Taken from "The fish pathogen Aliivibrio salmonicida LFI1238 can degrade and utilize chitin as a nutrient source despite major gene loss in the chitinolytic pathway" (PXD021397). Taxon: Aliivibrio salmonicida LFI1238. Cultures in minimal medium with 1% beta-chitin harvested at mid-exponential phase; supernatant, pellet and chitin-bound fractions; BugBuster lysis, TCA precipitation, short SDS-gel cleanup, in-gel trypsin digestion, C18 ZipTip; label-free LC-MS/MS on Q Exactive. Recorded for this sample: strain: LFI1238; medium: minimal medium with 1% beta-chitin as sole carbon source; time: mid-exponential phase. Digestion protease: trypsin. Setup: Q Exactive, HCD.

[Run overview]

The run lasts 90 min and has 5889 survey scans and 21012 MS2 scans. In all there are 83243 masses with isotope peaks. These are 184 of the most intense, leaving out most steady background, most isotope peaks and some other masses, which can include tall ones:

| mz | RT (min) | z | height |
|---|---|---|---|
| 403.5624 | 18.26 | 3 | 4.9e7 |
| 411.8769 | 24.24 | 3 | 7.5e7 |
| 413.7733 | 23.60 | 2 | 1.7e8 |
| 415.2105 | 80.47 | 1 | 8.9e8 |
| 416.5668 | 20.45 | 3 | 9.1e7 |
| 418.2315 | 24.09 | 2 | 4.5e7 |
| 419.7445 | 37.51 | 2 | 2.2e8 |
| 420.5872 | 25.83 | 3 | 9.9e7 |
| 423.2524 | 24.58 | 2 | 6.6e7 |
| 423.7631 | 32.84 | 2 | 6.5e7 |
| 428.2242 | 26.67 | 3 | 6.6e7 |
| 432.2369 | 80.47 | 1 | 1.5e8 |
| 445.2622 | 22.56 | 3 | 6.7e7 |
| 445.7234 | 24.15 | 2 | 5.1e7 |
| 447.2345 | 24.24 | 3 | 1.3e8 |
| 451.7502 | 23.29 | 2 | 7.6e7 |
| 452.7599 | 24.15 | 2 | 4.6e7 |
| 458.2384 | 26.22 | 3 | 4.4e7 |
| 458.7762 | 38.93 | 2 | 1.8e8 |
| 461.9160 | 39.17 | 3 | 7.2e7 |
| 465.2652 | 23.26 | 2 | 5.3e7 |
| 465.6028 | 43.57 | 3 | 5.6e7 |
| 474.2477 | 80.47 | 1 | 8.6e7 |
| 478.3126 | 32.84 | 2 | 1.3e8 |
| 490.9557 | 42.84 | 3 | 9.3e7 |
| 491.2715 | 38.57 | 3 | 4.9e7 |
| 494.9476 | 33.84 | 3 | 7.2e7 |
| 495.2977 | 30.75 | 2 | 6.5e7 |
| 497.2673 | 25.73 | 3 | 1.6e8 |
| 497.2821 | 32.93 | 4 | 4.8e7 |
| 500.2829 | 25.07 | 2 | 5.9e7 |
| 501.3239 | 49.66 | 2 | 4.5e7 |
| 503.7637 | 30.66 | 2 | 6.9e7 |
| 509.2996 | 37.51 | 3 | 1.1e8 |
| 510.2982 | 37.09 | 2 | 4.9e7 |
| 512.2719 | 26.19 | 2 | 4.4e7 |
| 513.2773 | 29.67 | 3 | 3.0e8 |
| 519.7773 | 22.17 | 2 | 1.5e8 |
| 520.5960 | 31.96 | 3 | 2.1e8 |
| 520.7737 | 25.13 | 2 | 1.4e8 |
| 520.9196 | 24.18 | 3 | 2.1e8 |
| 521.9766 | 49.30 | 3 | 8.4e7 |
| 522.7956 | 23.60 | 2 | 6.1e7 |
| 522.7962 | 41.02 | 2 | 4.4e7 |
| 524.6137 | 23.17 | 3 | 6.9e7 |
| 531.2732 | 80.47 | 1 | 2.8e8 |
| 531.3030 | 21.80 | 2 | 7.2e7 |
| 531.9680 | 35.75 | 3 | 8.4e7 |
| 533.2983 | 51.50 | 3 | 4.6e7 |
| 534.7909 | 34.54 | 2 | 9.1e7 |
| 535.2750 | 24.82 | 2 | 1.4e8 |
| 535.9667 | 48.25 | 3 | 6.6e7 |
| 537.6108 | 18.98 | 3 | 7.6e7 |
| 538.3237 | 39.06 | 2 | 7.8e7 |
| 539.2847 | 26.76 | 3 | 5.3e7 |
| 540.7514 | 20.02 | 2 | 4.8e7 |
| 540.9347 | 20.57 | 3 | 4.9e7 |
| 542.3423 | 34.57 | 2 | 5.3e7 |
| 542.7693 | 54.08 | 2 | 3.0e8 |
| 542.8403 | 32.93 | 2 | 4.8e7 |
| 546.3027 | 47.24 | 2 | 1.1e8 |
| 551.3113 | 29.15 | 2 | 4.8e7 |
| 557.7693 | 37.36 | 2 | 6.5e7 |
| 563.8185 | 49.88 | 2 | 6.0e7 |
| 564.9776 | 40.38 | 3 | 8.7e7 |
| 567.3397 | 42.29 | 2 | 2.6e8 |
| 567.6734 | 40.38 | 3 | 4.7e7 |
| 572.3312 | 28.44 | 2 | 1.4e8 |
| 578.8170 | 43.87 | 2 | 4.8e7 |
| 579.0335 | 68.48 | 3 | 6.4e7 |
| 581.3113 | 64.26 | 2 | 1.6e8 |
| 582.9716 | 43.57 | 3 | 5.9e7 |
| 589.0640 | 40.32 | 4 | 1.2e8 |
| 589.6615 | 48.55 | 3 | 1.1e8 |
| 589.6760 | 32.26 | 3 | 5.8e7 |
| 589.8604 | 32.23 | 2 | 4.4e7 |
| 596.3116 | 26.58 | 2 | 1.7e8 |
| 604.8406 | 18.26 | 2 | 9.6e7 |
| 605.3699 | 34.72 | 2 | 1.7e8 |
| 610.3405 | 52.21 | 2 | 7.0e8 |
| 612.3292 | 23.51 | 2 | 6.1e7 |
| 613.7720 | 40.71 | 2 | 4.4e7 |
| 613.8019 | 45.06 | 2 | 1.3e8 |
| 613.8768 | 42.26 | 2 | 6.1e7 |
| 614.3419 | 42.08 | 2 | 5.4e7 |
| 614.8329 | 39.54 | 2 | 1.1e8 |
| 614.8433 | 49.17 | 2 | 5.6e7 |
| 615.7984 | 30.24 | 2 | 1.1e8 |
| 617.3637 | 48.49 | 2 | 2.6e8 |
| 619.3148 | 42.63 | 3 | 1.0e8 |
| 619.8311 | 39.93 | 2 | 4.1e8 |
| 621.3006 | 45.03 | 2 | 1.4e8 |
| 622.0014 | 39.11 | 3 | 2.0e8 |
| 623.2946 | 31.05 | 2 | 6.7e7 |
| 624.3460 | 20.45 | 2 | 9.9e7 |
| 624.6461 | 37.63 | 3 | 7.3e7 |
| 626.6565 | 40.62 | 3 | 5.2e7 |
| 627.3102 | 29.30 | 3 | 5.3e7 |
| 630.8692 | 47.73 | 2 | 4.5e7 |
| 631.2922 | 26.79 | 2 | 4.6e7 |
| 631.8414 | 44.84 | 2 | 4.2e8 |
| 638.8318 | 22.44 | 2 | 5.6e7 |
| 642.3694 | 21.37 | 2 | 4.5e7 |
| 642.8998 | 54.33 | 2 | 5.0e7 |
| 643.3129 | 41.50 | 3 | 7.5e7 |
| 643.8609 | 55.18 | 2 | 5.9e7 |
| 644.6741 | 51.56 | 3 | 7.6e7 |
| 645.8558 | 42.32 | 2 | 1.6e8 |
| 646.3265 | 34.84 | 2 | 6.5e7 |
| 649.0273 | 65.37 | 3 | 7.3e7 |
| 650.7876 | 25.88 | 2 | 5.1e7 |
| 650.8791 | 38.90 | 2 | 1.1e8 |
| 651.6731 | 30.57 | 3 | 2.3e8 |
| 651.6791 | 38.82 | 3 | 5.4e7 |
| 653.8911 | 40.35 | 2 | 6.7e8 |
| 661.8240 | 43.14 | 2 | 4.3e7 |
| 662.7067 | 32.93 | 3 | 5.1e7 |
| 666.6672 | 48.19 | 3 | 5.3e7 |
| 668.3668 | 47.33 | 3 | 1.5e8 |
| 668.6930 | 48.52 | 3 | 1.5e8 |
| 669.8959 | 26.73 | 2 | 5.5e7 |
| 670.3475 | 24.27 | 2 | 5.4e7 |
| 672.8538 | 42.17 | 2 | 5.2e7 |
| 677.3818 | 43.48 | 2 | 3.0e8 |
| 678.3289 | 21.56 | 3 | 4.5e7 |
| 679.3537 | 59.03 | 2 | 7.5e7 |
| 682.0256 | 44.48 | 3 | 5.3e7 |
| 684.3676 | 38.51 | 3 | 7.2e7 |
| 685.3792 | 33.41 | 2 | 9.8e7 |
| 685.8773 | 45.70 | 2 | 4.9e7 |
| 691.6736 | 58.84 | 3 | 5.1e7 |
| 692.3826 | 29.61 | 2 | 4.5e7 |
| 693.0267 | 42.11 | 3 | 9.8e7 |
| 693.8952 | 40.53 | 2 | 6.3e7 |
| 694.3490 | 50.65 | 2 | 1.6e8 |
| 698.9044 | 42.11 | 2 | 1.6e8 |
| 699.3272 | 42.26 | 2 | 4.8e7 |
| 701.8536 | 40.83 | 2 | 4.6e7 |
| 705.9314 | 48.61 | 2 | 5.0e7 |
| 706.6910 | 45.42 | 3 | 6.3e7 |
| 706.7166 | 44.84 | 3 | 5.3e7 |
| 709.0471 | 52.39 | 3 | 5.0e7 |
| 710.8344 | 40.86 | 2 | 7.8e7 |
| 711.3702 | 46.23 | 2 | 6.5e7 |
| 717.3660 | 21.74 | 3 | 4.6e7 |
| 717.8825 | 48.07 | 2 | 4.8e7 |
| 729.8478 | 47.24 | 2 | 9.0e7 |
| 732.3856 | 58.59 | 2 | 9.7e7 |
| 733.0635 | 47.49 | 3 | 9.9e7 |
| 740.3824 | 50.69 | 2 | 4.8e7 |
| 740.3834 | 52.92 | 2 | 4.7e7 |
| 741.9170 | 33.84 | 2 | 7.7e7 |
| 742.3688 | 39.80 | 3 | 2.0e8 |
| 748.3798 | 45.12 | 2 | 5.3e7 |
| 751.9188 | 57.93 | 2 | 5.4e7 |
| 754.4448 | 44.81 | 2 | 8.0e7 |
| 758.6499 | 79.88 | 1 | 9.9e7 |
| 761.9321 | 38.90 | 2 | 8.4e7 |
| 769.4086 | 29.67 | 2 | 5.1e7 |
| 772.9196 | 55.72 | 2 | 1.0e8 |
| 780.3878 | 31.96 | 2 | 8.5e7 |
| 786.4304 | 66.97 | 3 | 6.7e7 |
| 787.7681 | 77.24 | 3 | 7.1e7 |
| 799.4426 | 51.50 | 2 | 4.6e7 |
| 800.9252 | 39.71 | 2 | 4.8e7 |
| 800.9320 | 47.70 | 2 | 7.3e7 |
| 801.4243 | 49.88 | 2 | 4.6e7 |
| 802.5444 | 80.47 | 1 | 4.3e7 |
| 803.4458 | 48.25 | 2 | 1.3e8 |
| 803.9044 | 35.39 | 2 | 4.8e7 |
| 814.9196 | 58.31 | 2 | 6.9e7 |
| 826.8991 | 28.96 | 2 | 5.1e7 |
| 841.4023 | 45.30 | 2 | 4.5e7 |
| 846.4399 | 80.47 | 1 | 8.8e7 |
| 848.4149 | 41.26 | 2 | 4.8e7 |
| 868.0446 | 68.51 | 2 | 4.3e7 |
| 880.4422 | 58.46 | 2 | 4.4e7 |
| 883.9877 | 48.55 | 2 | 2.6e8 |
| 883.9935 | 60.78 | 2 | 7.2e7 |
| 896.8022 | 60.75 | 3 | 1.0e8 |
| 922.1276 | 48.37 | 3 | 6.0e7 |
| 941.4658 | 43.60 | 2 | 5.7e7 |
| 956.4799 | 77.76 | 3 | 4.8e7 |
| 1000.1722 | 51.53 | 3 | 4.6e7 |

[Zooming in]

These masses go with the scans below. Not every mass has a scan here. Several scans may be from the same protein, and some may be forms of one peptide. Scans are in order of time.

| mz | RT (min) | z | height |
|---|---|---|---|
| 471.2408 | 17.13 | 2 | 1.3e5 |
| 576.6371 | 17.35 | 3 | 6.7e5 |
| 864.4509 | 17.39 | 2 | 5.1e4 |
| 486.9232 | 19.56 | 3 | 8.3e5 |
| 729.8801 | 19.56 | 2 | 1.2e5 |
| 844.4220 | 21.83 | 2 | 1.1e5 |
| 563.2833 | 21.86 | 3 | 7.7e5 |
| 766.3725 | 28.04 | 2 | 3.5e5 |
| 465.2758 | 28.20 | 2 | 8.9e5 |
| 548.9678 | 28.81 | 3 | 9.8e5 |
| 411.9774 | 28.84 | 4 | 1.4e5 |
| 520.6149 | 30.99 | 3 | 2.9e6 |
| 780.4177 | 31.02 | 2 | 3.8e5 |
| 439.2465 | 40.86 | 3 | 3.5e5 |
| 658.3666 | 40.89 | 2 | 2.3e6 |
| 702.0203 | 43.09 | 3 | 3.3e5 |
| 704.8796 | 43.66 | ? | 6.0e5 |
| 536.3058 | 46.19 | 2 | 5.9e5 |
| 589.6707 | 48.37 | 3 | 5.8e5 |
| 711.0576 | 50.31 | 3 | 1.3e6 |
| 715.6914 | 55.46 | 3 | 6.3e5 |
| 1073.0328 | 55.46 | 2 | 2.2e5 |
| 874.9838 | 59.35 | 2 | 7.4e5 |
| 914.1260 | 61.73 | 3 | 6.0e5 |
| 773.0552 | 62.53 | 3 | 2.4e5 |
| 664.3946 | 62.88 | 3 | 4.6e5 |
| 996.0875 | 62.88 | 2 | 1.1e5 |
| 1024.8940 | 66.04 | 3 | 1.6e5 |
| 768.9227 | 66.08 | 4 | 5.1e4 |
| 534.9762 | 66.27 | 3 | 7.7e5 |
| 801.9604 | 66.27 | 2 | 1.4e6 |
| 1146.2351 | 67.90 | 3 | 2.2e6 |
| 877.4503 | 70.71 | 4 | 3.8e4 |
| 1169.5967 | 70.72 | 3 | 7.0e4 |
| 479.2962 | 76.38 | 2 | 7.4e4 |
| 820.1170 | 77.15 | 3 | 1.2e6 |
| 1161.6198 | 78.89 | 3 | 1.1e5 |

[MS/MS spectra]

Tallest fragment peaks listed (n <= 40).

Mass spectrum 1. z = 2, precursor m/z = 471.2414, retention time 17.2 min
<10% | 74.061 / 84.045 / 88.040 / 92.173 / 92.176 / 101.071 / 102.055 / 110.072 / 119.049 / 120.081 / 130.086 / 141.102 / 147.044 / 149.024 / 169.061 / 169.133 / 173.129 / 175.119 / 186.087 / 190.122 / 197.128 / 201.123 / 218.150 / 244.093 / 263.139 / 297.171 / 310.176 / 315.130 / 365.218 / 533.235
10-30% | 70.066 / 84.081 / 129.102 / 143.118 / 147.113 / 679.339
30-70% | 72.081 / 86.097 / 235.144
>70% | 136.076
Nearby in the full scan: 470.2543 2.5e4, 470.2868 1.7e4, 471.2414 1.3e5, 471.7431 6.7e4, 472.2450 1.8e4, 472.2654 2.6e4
Best match: YVANEFAK (firm)
Ions assigned:
imm. V 72.081
imm. E-18 84.045
imm. K-17 84.081
imm. E 102.055
imm. F 120.081
y1-18 129.102
y1-17 130.086
imm. Y 136.076
y1 147.113
internal-AN 186.087
y2-17 201.123
y2 218.150
a2 235.144
internal-NE 244.093
b2 263.139
internal-ANE 315.130
y3 365.218
y6 679.339

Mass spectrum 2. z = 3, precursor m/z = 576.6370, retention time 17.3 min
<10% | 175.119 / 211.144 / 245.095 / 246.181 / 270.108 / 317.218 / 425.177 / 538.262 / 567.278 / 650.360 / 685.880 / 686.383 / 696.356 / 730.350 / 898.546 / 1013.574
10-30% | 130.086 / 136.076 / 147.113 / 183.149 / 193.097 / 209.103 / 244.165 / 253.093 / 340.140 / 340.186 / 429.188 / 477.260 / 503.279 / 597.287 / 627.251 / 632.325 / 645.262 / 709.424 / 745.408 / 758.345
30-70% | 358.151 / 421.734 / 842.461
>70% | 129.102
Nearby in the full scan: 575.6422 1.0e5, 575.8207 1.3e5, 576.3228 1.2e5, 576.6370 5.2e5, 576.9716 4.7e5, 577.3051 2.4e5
Best match: GYHASEIKPLEGEAVK (firm)
Ions assigned:
y1-18 129.102
y1-17 130.086
imm. Y 136.076
y1 147.113
internal-PL-28 183.149
a2 193.097
internal-HA 209.103
internal-PL 211.144
y2 246.181
y3 317.218
b3-18 340.140
internal-PLE 340.186
b3 358.151
y8^2+ 421.734
internal-HASE 425.177
b4 429.188
y5 503.279
internal-PLEGEA 597.287
b6-18 627.251
y6 632.325
b6 645.262
y12^2+ 650.360
y13^2+ 685.880
y13^2+ M+1 686.383
a7 730.350
y7 745.408
b7 758.345
y8 842.461

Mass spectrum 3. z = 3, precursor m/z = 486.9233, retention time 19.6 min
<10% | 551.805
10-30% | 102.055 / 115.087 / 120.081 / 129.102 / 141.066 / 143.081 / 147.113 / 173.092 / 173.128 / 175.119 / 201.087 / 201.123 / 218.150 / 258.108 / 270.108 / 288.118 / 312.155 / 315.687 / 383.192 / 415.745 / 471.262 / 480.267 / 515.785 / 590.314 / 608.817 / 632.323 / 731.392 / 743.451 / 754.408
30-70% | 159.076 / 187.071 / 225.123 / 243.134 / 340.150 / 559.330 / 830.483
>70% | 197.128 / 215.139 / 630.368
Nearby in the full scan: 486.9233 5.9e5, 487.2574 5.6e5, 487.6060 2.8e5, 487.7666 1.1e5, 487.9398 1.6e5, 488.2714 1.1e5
Best match: ELDAAESLAAANKR (firm)
Ions assigned:
a1 102.055
internal-AA-28 115.087
internal-AA 143.081
internal-DA-28 159.076
internal-AE-28 173.092
internal-SL-28 173.128
y1 175.119
internal-DA 187.071
internal-AE 201.087
internal-SL 201.123
a2 215.139
b2-18 225.123
b2 243.134
internal-DAA 258.108
internal-AES-18 270.108
internal-AES 288.118
y6^2+ 315.687
b3-18 340.150
y8^2+ 415.745
y4-17 471.262
y9^2+ 480.267
y10^2+ 515.785
y5 559.330
y12^2+ 608.817
y6 630.368
y7 743.451
y8 830.483

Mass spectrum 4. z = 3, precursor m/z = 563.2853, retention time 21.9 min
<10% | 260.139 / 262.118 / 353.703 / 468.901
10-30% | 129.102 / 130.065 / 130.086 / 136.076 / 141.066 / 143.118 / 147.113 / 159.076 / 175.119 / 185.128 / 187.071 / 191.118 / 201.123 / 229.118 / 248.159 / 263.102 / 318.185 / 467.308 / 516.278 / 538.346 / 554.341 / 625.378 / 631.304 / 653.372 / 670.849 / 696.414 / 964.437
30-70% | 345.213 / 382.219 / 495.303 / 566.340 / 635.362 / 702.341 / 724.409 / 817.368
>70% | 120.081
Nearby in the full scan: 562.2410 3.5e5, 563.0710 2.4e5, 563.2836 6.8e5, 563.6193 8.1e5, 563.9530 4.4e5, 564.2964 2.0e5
Best match: RGPAIASAFDADGNPTK (firm)
Ions assigned:
imm. F 120.081
y1-18 129.102
y1-17 130.086
internal-AS-18 141.066
y1 147.113
internal-AS 159.076
internal-AI 185.128
internal-DA 187.071
y2 248.159
internal-FD 263.102
b7-18^2+ 318.185
y3 345.213
b8-18^2+ 353.703
b4 382.219
a5 467.308
b5 495.303
y5 516.278
a6 538.346
b6 566.340
a7 625.378
y6 631.304
b7-18 635.362
b7 653.372
a8 696.414
y7 702.341
b8 724.409
y8 817.368
y9 964.437

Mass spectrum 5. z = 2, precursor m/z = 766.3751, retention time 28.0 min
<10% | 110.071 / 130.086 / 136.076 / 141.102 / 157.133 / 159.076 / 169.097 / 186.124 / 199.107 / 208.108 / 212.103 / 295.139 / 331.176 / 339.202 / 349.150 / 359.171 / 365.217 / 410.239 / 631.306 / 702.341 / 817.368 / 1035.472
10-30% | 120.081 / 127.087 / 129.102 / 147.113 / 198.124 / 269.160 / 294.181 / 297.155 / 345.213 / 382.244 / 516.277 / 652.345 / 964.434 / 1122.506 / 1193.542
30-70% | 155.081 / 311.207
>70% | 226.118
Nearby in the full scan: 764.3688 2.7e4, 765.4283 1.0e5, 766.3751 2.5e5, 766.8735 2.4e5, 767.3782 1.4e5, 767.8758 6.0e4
Compared with scan 4, the neutral mass is about 156.10 Da lighter. Recurring here: that scan's y1, y3, y5, y6, y7, y8 and y9. Shifted by that mass: that scan's b4 to 226.118 (b3 here), b5 to 339.202 (b4 here), b6 to 410.239 (b5 here).
Best match: GPAIASAFDADGNPTK (firm)
Ions assigned:
imm. F 120.081
a2 127.087
y1-18 129.102
y1-17 130.086
internal-PA-28 141.102
y1 147.113
b2 155.081
internal-AS 159.076
internal-PA 169.097
a3 198.124
internal-PT 199.107
b3-18 208.108
internal-NP 212.103
b3 226.118
a4 311.207
b4 339.202
y3 345.213
a5 382.244
b5 410.239
y5 516.277
y6 631.306
y7 702.341
y8 817.368
y9 964.434
y10 1035.472
y11 1122.506
y12 1193.542

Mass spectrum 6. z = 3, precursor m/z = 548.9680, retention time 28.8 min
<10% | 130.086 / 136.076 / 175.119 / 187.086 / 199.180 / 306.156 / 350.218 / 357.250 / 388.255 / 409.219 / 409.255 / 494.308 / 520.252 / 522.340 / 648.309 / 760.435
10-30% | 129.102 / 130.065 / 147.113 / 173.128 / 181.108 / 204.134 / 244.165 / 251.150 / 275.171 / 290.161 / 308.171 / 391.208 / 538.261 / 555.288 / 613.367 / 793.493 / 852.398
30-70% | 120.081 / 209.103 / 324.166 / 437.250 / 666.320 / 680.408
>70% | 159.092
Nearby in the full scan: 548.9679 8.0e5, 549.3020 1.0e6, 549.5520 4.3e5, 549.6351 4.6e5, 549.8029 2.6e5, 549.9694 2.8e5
Best match: HAVTEQWLSVHLPK (firm)
Ions assigned:
y1-18 129.102
y1-17 130.086
y1 147.113
imm. W 159.092
a2 181.108
b2 209.103
y2 244.165
internal-HL 251.150
b3-18 290.161
internal-SVH-18 306.156
b3 308.171
internal-SVH 324.166
internal-VHL 350.218
y3 357.250
b4-18 391.208
b4 409.219
internal-LSVH 437.250
y4 494.308
b5-18 520.252
b5 538.261
b6-18 648.309
b6 666.320
y6 680.408
y7 793.493
b7 852.398

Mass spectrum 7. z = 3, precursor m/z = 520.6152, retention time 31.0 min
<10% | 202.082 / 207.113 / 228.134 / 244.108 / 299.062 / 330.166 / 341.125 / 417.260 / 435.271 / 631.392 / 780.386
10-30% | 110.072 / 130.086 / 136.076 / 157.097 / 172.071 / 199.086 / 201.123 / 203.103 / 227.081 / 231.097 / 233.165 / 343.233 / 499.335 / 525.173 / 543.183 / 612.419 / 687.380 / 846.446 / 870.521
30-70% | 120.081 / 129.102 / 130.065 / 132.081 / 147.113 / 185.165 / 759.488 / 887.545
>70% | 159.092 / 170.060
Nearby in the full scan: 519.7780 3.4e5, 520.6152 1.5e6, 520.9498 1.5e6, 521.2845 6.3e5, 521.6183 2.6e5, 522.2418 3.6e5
Best match: WGNSDIQFIRPVK (firm)
Ions assigned:
imm. F 120.081
y1-18 129.102
y1-17 130.086
y1 147.113
imm. W 159.092
internal-GN 172.071
internal-NS 202.082
b2 244.108
b3-17 341.125
y3 343.233
internal-FIR 417.260
y4 499.335
b5-17 543.183
y5 612.419
y12^2+ 687.380
y6 759.488
y7-17 870.521
y7 887.545

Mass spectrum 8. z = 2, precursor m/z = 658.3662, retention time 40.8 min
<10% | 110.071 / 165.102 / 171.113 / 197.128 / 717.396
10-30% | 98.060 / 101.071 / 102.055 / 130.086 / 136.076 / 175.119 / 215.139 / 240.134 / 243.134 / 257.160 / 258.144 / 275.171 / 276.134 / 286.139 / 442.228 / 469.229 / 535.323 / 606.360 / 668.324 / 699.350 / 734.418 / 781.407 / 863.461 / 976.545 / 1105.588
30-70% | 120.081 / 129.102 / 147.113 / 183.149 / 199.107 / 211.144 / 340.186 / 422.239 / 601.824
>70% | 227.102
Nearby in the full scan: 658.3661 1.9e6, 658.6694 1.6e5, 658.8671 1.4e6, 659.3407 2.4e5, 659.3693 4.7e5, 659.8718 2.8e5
Best match: LPELEQAIFQK (firm)
Ions assigned:
imm. Q 101.071
imm. E 102.055
imm. F 120.081
y1-18 129.102
y1-17 130.086
y1 147.113
a2 183.149
internal-PE-28 199.107
b2 211.144
internal-EL-28 215.139
internal-PE 227.102
internal-EL 243.134
y2-18 257.160
y2-17 258.144
y2 275.171
internal-FQ 276.134
b3 340.186
y3 422.239
internal-LEQA 442.228
internal-PELE 469.229
y4 535.323
y10^2+ 601.824
y5 606.360
internal-PELEQA 668.324
y6-17 717.396
y6 734.418
b7 781.407
y7 863.461
y8 976.545
y9 1105.588

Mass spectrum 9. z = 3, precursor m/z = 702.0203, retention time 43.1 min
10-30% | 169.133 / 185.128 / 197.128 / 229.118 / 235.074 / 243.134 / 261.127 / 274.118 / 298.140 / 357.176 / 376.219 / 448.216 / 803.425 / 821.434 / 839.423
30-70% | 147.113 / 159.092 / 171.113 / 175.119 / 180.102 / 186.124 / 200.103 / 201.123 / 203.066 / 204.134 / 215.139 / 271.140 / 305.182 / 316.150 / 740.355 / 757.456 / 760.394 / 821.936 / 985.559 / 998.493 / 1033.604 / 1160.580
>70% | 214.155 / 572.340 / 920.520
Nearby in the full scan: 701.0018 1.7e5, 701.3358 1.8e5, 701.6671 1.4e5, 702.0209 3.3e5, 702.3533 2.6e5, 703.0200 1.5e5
Best match: SDIM[Oxidation]STFSWLYGKPVATGK (firm)
Ions assigned:
y1 147.113
imm. W 159.092
internal-PV-28 169.133
internal-VA 171.113
y4-17^2+ 180.102
y2-18 186.124
internal-PV 197.128
internal-DI-28 201.123
b2 203.066
y2 204.134
internal-DI 229.118
internal-M[Oxidation]S 235.074
internal-IM[Oxidation] 261.127
internal-SW 274.118
b3-18 298.140
y3 305.182
b3 316.150
y4 376.219
y6 572.340
y8 757.456
y15^2+ 821.434
y15^2+ M+1 821.936
y9 920.520
y10 1033.604

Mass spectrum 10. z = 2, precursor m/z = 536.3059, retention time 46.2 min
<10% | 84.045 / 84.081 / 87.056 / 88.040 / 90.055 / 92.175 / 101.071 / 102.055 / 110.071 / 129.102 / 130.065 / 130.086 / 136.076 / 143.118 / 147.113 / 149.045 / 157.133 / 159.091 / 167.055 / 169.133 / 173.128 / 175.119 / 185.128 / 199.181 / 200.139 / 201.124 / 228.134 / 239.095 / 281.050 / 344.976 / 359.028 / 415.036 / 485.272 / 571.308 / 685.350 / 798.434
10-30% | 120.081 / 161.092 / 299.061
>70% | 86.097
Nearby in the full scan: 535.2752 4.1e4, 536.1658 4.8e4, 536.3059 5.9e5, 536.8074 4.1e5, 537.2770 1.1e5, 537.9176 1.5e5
Best match: unknown

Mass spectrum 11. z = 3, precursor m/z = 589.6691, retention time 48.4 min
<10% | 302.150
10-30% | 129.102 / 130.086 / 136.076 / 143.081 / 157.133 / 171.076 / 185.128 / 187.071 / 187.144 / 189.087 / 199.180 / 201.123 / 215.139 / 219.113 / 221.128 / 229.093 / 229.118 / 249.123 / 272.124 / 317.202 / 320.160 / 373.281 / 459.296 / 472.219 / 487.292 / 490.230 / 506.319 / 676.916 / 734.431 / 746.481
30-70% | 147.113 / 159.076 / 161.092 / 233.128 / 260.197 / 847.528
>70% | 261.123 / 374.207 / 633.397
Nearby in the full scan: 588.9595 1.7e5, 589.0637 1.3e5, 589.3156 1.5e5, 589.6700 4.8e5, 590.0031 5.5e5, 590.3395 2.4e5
Best match: DALDLIDTRNPGLILK (good)
Ions assigned:
y1-18 129.102
y1-17 130.086
y1 147.113
a2 159.076
b2 187.071
y3^2+ 187.144
y2 260.197
y3 373.281
y9^2+ 506.319
y12^2+ 676.916
y13^2+ 734.431

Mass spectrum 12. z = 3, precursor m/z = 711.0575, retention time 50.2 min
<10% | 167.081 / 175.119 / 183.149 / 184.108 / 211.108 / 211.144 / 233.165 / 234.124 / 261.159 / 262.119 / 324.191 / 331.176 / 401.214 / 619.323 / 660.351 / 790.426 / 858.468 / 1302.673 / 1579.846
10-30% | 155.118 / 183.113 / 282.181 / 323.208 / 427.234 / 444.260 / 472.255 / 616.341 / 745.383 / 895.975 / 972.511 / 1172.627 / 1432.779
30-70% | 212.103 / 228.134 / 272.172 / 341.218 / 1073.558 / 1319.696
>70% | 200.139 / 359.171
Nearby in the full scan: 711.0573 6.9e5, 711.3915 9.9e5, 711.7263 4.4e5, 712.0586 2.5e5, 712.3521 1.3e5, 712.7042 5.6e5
Best match: NLLPNFIFVTNIESKEPR (firm)
Ions assigned:
y1 175.119
internal-LP-28 183.149
internal-PN-28 184.108
a2 200.139
b2-17 211.108
internal-LP 211.144
internal-PN 212.103
b2 228.134
internal-FI-28 233.165
internal-NF-28 234.124
internal-FI 261.159
internal-NF 262.119
y2 272.172
b3-18 323.208
b3-17 324.191
b3 341.218
internal-PNF 359.171
y3 401.214
internal-LPNF 472.255
y5 616.341
internal-PNFIF 619.323
y11^2+ 660.351
y6 745.383
y13^2+ 790.426
y7 858.468
y15^2+ 895.975
y8 972.511
y9 1073.558
y10 1172.627
y11-17 1302.673
y11 1319.696
y12 1432.779
y13 1579.846

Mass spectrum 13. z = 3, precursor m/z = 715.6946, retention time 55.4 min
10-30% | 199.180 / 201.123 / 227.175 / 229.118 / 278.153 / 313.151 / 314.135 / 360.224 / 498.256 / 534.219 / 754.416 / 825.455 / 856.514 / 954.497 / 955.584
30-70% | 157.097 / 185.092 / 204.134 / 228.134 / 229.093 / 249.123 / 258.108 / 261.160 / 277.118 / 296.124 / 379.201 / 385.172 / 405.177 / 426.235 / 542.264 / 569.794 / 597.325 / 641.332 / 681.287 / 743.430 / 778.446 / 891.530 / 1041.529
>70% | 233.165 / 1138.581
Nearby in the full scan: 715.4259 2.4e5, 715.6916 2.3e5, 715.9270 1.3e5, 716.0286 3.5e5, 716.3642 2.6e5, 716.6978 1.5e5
Best match: FEQEFLNVPSEALVYTMK (good)
Ions assigned:
internal-PS-28 157.097
internal-PS 185.092
internal-LN 228.134
internal-FL-28 233.165
a2 249.123
internal-EQ 258.108
internal-FL 261.160
b2 277.118
y2 278.153
internal-PSE-18 296.124
internal-PSE 314.135
y3 379.201
internal-PSEA 385.172
b3 405.177
internal-PSEAL 498.256
b4 534.219
y4 542.264
y10^2+ 569.794
internal-PSEALV 597.325
y5 641.332
b5 681.287
y6 754.416
y7 825.455
y8 954.497
y9 1041.529
y10 1138.581
Probable second peptide in the scan: IPTNIITGFLGVGK (2+, m/z 715.43): y2 204.134, y4 360.224, b4 426.235, y8 778.446, y9 891.530

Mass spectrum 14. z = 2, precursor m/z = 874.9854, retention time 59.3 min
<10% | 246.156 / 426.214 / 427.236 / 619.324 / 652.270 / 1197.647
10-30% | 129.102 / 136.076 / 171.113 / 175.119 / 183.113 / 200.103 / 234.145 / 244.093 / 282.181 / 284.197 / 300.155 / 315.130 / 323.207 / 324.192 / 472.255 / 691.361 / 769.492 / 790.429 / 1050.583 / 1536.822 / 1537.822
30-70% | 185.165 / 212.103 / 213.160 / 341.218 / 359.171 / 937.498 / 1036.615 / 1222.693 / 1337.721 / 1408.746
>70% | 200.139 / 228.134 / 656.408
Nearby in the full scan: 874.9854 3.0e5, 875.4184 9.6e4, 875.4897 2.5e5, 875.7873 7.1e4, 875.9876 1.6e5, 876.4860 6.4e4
Relative to scan 12, this peptide measures about 382.19 Da lighter. Shared peaks include that scan's b2 and b3. Shifted by that mass: that scan's y5 to 234.145 (y2 here), y9 to 691.361 (y6 here), y10 to 790.429 (y7 here), y11 to 937.498 (y8 here), y12 to 1050.583 (y9 here).
Best match: NLLPNFIFVTNIESK (firm)
Ions assigned:
y1-18 129.102
a2 200.139
b2 228.134
y2 234.145
b3-18 323.207
b3-17 324.192
b3 341.218
internal-PNF 359.171
internal-LPNF 472.255
internal-PNFIF 619.324
y6 691.361
y7 790.429
y8 937.498
y9 1050.583
y10 1197.647
y12 1408.746

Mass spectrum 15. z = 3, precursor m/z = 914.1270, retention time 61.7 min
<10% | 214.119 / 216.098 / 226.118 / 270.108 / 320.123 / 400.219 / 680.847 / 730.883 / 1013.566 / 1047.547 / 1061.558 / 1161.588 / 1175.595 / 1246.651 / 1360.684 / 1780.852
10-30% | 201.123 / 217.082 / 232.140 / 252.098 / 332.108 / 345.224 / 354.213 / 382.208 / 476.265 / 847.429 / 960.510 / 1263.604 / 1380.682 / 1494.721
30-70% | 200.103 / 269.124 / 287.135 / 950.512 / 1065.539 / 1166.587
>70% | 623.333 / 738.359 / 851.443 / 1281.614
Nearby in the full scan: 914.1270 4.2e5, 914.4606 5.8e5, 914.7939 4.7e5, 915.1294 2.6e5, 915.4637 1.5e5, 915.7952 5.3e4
Best match: AQSLFGDKLTNANVDTDVIDFMLGR (firm)
Ions assigned:
b2 200.103
internal-SL 201.123
internal-NV 214.119
internal-QS 216.098
internal-DT 217.082
y2 232.140
b3-18 269.124
b3-17 270.108
b3 287.135
internal-FGD 320.123
internal-DTD 332.108
y3 345.224
b4-18 382.208
b4 400.219
y4 476.265
y5 623.333
b13^2+ 680.847
y6 738.359
b8 847.429
y7 851.443
y8 950.512
b9 960.510
b10 1061.558
y9 1065.539
y10 1166.587
b11 1175.595
b12 1246.651
y11-18 1263.604
y11 1281.614
b13 1360.684
y12 1380.682
y13 1494.721
y16 1780.852

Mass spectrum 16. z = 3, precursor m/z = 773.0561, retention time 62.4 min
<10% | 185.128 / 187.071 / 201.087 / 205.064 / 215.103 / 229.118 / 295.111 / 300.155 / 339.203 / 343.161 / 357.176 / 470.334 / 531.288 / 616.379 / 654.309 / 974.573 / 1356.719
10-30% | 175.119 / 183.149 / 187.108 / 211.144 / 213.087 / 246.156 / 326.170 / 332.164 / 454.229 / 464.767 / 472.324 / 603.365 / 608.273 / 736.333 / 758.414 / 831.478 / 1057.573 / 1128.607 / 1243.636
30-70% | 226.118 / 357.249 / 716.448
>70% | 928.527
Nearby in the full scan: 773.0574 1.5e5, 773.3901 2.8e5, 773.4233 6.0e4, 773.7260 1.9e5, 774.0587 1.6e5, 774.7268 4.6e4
Best match: ALM[Oxidation]FEQPQLDAEPDLMALIR (firm)
Ions assigned:
y1 175.119
b2 185.128
internal-DA 187.071
internal-AE 201.087
internal-PD 213.087
internal-QP 226.118
internal-LD 229.118
internal-M[Oxidation]F 295.111
internal-LDA 300.155
internal-PDL 326.170
b3 332.164
internal-PQL 339.203
internal-QLD 357.176
internal-PQLD 454.229
y8^2+ 464.767
y4 472.324
y5 603.365
b5 608.273
internal-PQLDAE 654.309
y6 716.448
b6 736.333
y7 831.478
y8 928.527
y9 1057.573
y10 1128.607
y11 1243.636
y12 1356.719

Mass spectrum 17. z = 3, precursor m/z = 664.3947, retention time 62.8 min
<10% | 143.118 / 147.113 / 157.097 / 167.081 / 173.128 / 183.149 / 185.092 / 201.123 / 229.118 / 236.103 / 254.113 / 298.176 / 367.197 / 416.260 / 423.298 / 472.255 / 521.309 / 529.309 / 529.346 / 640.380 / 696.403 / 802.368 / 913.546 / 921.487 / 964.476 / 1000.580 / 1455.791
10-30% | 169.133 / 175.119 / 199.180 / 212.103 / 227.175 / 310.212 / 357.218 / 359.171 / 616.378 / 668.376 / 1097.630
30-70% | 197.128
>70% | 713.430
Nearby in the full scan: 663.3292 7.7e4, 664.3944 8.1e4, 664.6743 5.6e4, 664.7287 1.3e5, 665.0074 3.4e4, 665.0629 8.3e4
Best match: IIPVIPNFPSSIPSILQR (firm)
Ions assigned:
internal-PS-28 157.097
internal-PS-18 167.081
internal-PV-28 169.133
internal-SI-28 173.128
y1 175.119
internal-PS 185.092
internal-PV 197.128
a2 199.180
internal-SI 201.123
internal-PN 212.103
b2 227.175
internal-SIP 298.176
internal-IPV 310.212
y6^2+ 357.218
internal-PNF 359.171
y3 416.260
b4 423.298
internal-IPNF 472.255
internal-PVIPN 521.309
y4 529.346
y5 616.378
internal-PVIPNF 668.376
y6-17 696.403
y6 713.430
y8 913.546
y9 1000.580
y10 1097.630
y13 1455.791

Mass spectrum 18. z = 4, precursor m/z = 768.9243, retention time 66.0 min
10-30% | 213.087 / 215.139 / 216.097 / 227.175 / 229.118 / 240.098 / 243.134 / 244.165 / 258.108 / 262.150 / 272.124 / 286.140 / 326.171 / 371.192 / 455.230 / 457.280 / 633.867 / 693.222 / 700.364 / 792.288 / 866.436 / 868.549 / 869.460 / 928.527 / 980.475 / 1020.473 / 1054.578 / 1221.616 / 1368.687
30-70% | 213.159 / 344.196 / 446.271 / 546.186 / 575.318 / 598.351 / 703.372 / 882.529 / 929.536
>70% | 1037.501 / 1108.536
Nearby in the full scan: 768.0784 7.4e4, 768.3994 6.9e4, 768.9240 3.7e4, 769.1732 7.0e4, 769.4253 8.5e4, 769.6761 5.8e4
Best match: VLAEKVEILAEALEPVFIAGNYQEALSR (firm)
Ions assigned:
b2 213.159
internal-EI-28 215.139
internal-IL 227.175
internal-VE 229.118
internal-QE-18 240.098
internal-EI 243.134
internal-QE 258.108
y2 262.150
internal-AEA 272.124
internal-EPV 326.171
internal-PVF 344.196
y4 446.271
internal-PVFI 457.280
y5 575.318
b11^2+ 598.351
b12^2+ 633.867
y6 703.372
y7 866.436
b8 882.529
y8 980.475
y9-17 1020.473
y9 1037.501
y10 1108.536
y11 1221.616
y12 1368.687

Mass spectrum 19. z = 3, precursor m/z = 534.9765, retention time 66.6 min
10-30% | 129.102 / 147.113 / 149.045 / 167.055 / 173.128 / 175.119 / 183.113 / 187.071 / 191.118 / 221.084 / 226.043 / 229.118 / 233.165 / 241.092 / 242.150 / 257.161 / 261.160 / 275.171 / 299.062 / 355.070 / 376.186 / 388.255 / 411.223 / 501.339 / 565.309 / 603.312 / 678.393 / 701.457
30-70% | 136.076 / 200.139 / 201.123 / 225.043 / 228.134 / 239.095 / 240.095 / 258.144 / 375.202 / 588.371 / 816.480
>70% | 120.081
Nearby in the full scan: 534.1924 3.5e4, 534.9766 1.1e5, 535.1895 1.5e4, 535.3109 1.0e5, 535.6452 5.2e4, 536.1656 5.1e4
Best match: NLFLDIADISLLQK (firm)
Ions assigned:
imm. F 120.081
y1-18 129.102
y1 147.113
internal-IS-28 173.128
internal-IS-18 183.113
internal-AD 187.071
a2 200.139
internal-IS 201.123
b2 228.134
internal-LD 229.118
internal-LF-28 233.165
internal-LQ 242.150
y2-18 257.161
y2-17 258.144
internal-LF 261.160
y2 275.171
b3 375.202
internal-FLD 376.186
y3 388.255
y4 501.339
y5 588.371
b5 603.312
y6 701.457
y7 816.480

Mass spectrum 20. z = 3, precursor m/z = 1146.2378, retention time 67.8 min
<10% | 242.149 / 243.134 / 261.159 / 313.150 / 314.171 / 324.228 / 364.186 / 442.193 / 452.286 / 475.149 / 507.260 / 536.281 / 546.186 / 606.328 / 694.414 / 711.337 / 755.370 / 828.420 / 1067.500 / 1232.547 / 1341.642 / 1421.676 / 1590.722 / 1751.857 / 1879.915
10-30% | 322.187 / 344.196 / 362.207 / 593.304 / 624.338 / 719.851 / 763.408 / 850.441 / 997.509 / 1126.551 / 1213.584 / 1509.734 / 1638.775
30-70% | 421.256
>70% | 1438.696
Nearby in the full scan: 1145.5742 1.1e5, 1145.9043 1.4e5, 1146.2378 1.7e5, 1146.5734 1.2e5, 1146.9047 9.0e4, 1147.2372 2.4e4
Best match: no reliable match
Part of the spectrum fits: LFTYVSETGSM[Oxidation]PILGAIEAPQSEFSGLGDVFR (3+, m/z 1145.57): b2 261.159, y2 322.187, b3 362.207, y3 421.256, y4 536.281, y5 593.304, b5 624.338, y7 763.408, y8 850.441, y9 997.509, y10 1126.551, y11 1213.584, b11 1232.547, y12 1341.642, y13 1438.696, y14 1509.734, y15 1638.775, y16 1751.857, y18 1879.915

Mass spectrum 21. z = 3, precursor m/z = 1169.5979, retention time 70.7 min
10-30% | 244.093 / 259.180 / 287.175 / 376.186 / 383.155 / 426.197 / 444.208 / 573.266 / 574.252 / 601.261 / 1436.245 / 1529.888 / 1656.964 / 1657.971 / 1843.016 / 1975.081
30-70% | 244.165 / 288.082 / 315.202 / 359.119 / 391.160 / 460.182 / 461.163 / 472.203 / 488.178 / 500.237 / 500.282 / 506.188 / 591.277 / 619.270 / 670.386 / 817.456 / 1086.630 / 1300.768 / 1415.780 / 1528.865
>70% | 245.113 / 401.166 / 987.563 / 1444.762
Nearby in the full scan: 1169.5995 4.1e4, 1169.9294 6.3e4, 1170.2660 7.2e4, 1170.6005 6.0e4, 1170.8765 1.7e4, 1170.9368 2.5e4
Best match: FAGDDLPSTDVSASVAMADKLDTLVGIFGIGQAPK (good)
Ions assigned:
internal-AGD 244.093
y2 244.165
internal-GDD 288.082
y3 315.202
internal-AGDD 359.119
b4 391.160
internal-GDDL 401.166
b5-18 488.178
internal-PSTDV 500.237
y5 500.282
b5 506.188
a6 591.277
b6-18 601.261
b6 619.270
y7 670.386
y8 817.456
y10 987.563
y11 1086.630
y13 1300.768
y14 1415.780
y29-17^2+ 1436.245
y29^2+ 1444.762
y15 1528.865
y16 1656.964
y16 M+1 1657.971
y18 1843.016

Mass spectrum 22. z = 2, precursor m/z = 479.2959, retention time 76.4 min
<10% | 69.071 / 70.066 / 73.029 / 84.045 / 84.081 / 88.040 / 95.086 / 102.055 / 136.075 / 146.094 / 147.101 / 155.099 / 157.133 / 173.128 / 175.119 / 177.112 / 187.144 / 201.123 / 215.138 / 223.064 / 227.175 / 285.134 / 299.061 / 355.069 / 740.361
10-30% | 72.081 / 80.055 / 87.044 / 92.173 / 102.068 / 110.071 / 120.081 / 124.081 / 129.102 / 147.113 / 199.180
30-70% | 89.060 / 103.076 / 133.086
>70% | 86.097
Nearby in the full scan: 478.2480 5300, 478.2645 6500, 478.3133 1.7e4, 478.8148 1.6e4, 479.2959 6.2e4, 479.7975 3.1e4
Best match: unidentified

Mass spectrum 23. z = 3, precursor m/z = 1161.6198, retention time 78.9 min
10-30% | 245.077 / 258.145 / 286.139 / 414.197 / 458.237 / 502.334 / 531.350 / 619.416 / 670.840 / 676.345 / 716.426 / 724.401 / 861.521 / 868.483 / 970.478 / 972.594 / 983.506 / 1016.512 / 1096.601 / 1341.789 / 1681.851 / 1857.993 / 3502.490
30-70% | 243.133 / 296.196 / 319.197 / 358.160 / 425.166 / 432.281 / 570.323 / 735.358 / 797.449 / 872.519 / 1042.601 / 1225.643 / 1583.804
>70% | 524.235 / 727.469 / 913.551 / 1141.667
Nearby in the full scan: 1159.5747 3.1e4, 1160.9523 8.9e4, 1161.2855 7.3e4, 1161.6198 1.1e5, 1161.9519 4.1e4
Best match: KAAEAVGGIADLEDELVEEVTSLVEWPVVLTAK via the M+2 peak (firm)
Ions assigned:
internal-LE 243.133
internal-ED 245.077
internal-PVV 296.196
y3 319.197
internal-DLE 358.160
y4 432.281
y5 531.350
b6 570.323
b14^2+ 670.840
y7 727.469
b15^2+ 735.358
b9 797.449
b10 868.483
y8 913.551
b19^2+ 970.478
b11 983.506
y9 1042.601
b12 1096.601
y10 1141.667
b13 1225.643
y12 1341.789
b17 1681.851

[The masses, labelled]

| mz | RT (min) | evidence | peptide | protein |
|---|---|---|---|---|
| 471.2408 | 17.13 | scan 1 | YVANEFAK | truD |
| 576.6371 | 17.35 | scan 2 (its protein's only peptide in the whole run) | GYHASEIKPLEGEAVK | cspD (rests on one peptide) |
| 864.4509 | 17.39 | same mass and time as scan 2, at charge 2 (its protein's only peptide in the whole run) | GYHASEIKPLEGEAVK | cspD (rests on one peptide) |
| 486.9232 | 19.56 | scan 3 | ELDAAESLAAANKR | glyS |
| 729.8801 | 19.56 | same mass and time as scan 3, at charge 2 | ELDAAESLAAANKR | glyS |
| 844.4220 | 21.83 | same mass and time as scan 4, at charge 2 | RGPAIASAFDADGNPTK | glyS |
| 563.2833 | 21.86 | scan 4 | RGPAIASAFDADGNPTK | glyS |
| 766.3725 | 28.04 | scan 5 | GPAIASAFDADGNPTK | glyS |
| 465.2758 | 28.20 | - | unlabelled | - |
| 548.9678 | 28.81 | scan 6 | HAVTEQWLSVHLPK | truD |
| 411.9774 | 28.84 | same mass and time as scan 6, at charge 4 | HAVTEQWLSVHLPK | truD |
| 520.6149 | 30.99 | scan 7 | WGNSDIQFIRPVK | glyS |
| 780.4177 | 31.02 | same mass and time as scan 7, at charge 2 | WGNSDIQFIRPVK | glyS |
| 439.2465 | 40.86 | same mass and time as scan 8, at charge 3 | LPELEQAIFQK | glyS |
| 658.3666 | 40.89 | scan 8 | LPELEQAIFQK | glyS |
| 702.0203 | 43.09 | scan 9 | SDIM[Oxidation]STFSWLYGKPVATGK | truD |
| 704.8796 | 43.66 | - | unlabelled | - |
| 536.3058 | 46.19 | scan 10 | unlabelled | - |
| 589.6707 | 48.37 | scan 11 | DALDLIDTRNPGLILK | recJ |
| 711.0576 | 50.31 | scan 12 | NLLPNFIFVTNIESKEPR | glyS |
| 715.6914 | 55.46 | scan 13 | FEQEFLNVPSEALVYTMK | glyS |
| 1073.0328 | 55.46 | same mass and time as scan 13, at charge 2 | FEQEFLNVPSEALVYTMK | glyS |
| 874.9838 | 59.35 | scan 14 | NLLPNFIFVTNIESK | glyS |
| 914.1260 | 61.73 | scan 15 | AQSLFGDKLTNANVDTDVIDFMLGR | glyS |
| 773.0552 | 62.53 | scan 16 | ALM[Oxidation]FEQPQLDAEPDLMALIR | truD |
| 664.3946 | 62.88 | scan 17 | IIPVIPNFPSSIPSILQR | recJ |
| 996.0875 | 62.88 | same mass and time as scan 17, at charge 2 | IIPVIPNFPSSIPSILQR | recJ |
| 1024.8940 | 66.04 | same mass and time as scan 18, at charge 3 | VLAEKVEILAEALEPVFIAGNYQEALSR | glyS |
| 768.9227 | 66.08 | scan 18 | VLAEKVEILAEALEPVFIAGNYQEALSR | glyS |
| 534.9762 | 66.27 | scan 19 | NLFLDIADISLLQK | glyS |
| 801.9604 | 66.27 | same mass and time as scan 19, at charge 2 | NLFLDIADISLLQK | glyS |
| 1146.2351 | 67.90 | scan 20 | unlabelled | - |
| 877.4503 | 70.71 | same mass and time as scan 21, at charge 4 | FAGDDLPSTDVSASVAMADKLDTLVGIFGIGQAPK | glyS |
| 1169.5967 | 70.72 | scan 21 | FAGDDLPSTDVSASVAMADKLDTLVGIFGIGQAPK | glyS |
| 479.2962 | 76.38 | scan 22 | unlabelled | - |
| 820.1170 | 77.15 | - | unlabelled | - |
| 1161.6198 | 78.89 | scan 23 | KAAEAVGGIADLEDELVEEVTSLVEWPVVLTAK via the M+2 peak | glyS |

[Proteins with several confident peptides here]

- Scans 1, 6, 9 and 16: 4 peptides of tRNA pseudouridine synthase D (truD, B6EKL4). These scans cover residues 2-20, 58-65, 83-96 and 272-291 of its 348 residues.
- Scans 3, 4, 5, 7, 8, 12, 13, 14, 15, 18, 19, 21 and 23: 13 peptides of Glycine--tRNA ligase beta subunit (glyS, B6EGT3). These scans cover residues 72-88, 149-161, 231-281, 295-312, 345-355, 437-471, 505-529, 570-583, 611-638 and 675-688 of its 688 residues.
- Scans 11 and 17: 2 peptides of Single-stranded-DNA-specific exonuclease RecJ (recJ, B6EMX0). These scans cover residues 8-25 and 408-423 of its 579 residues.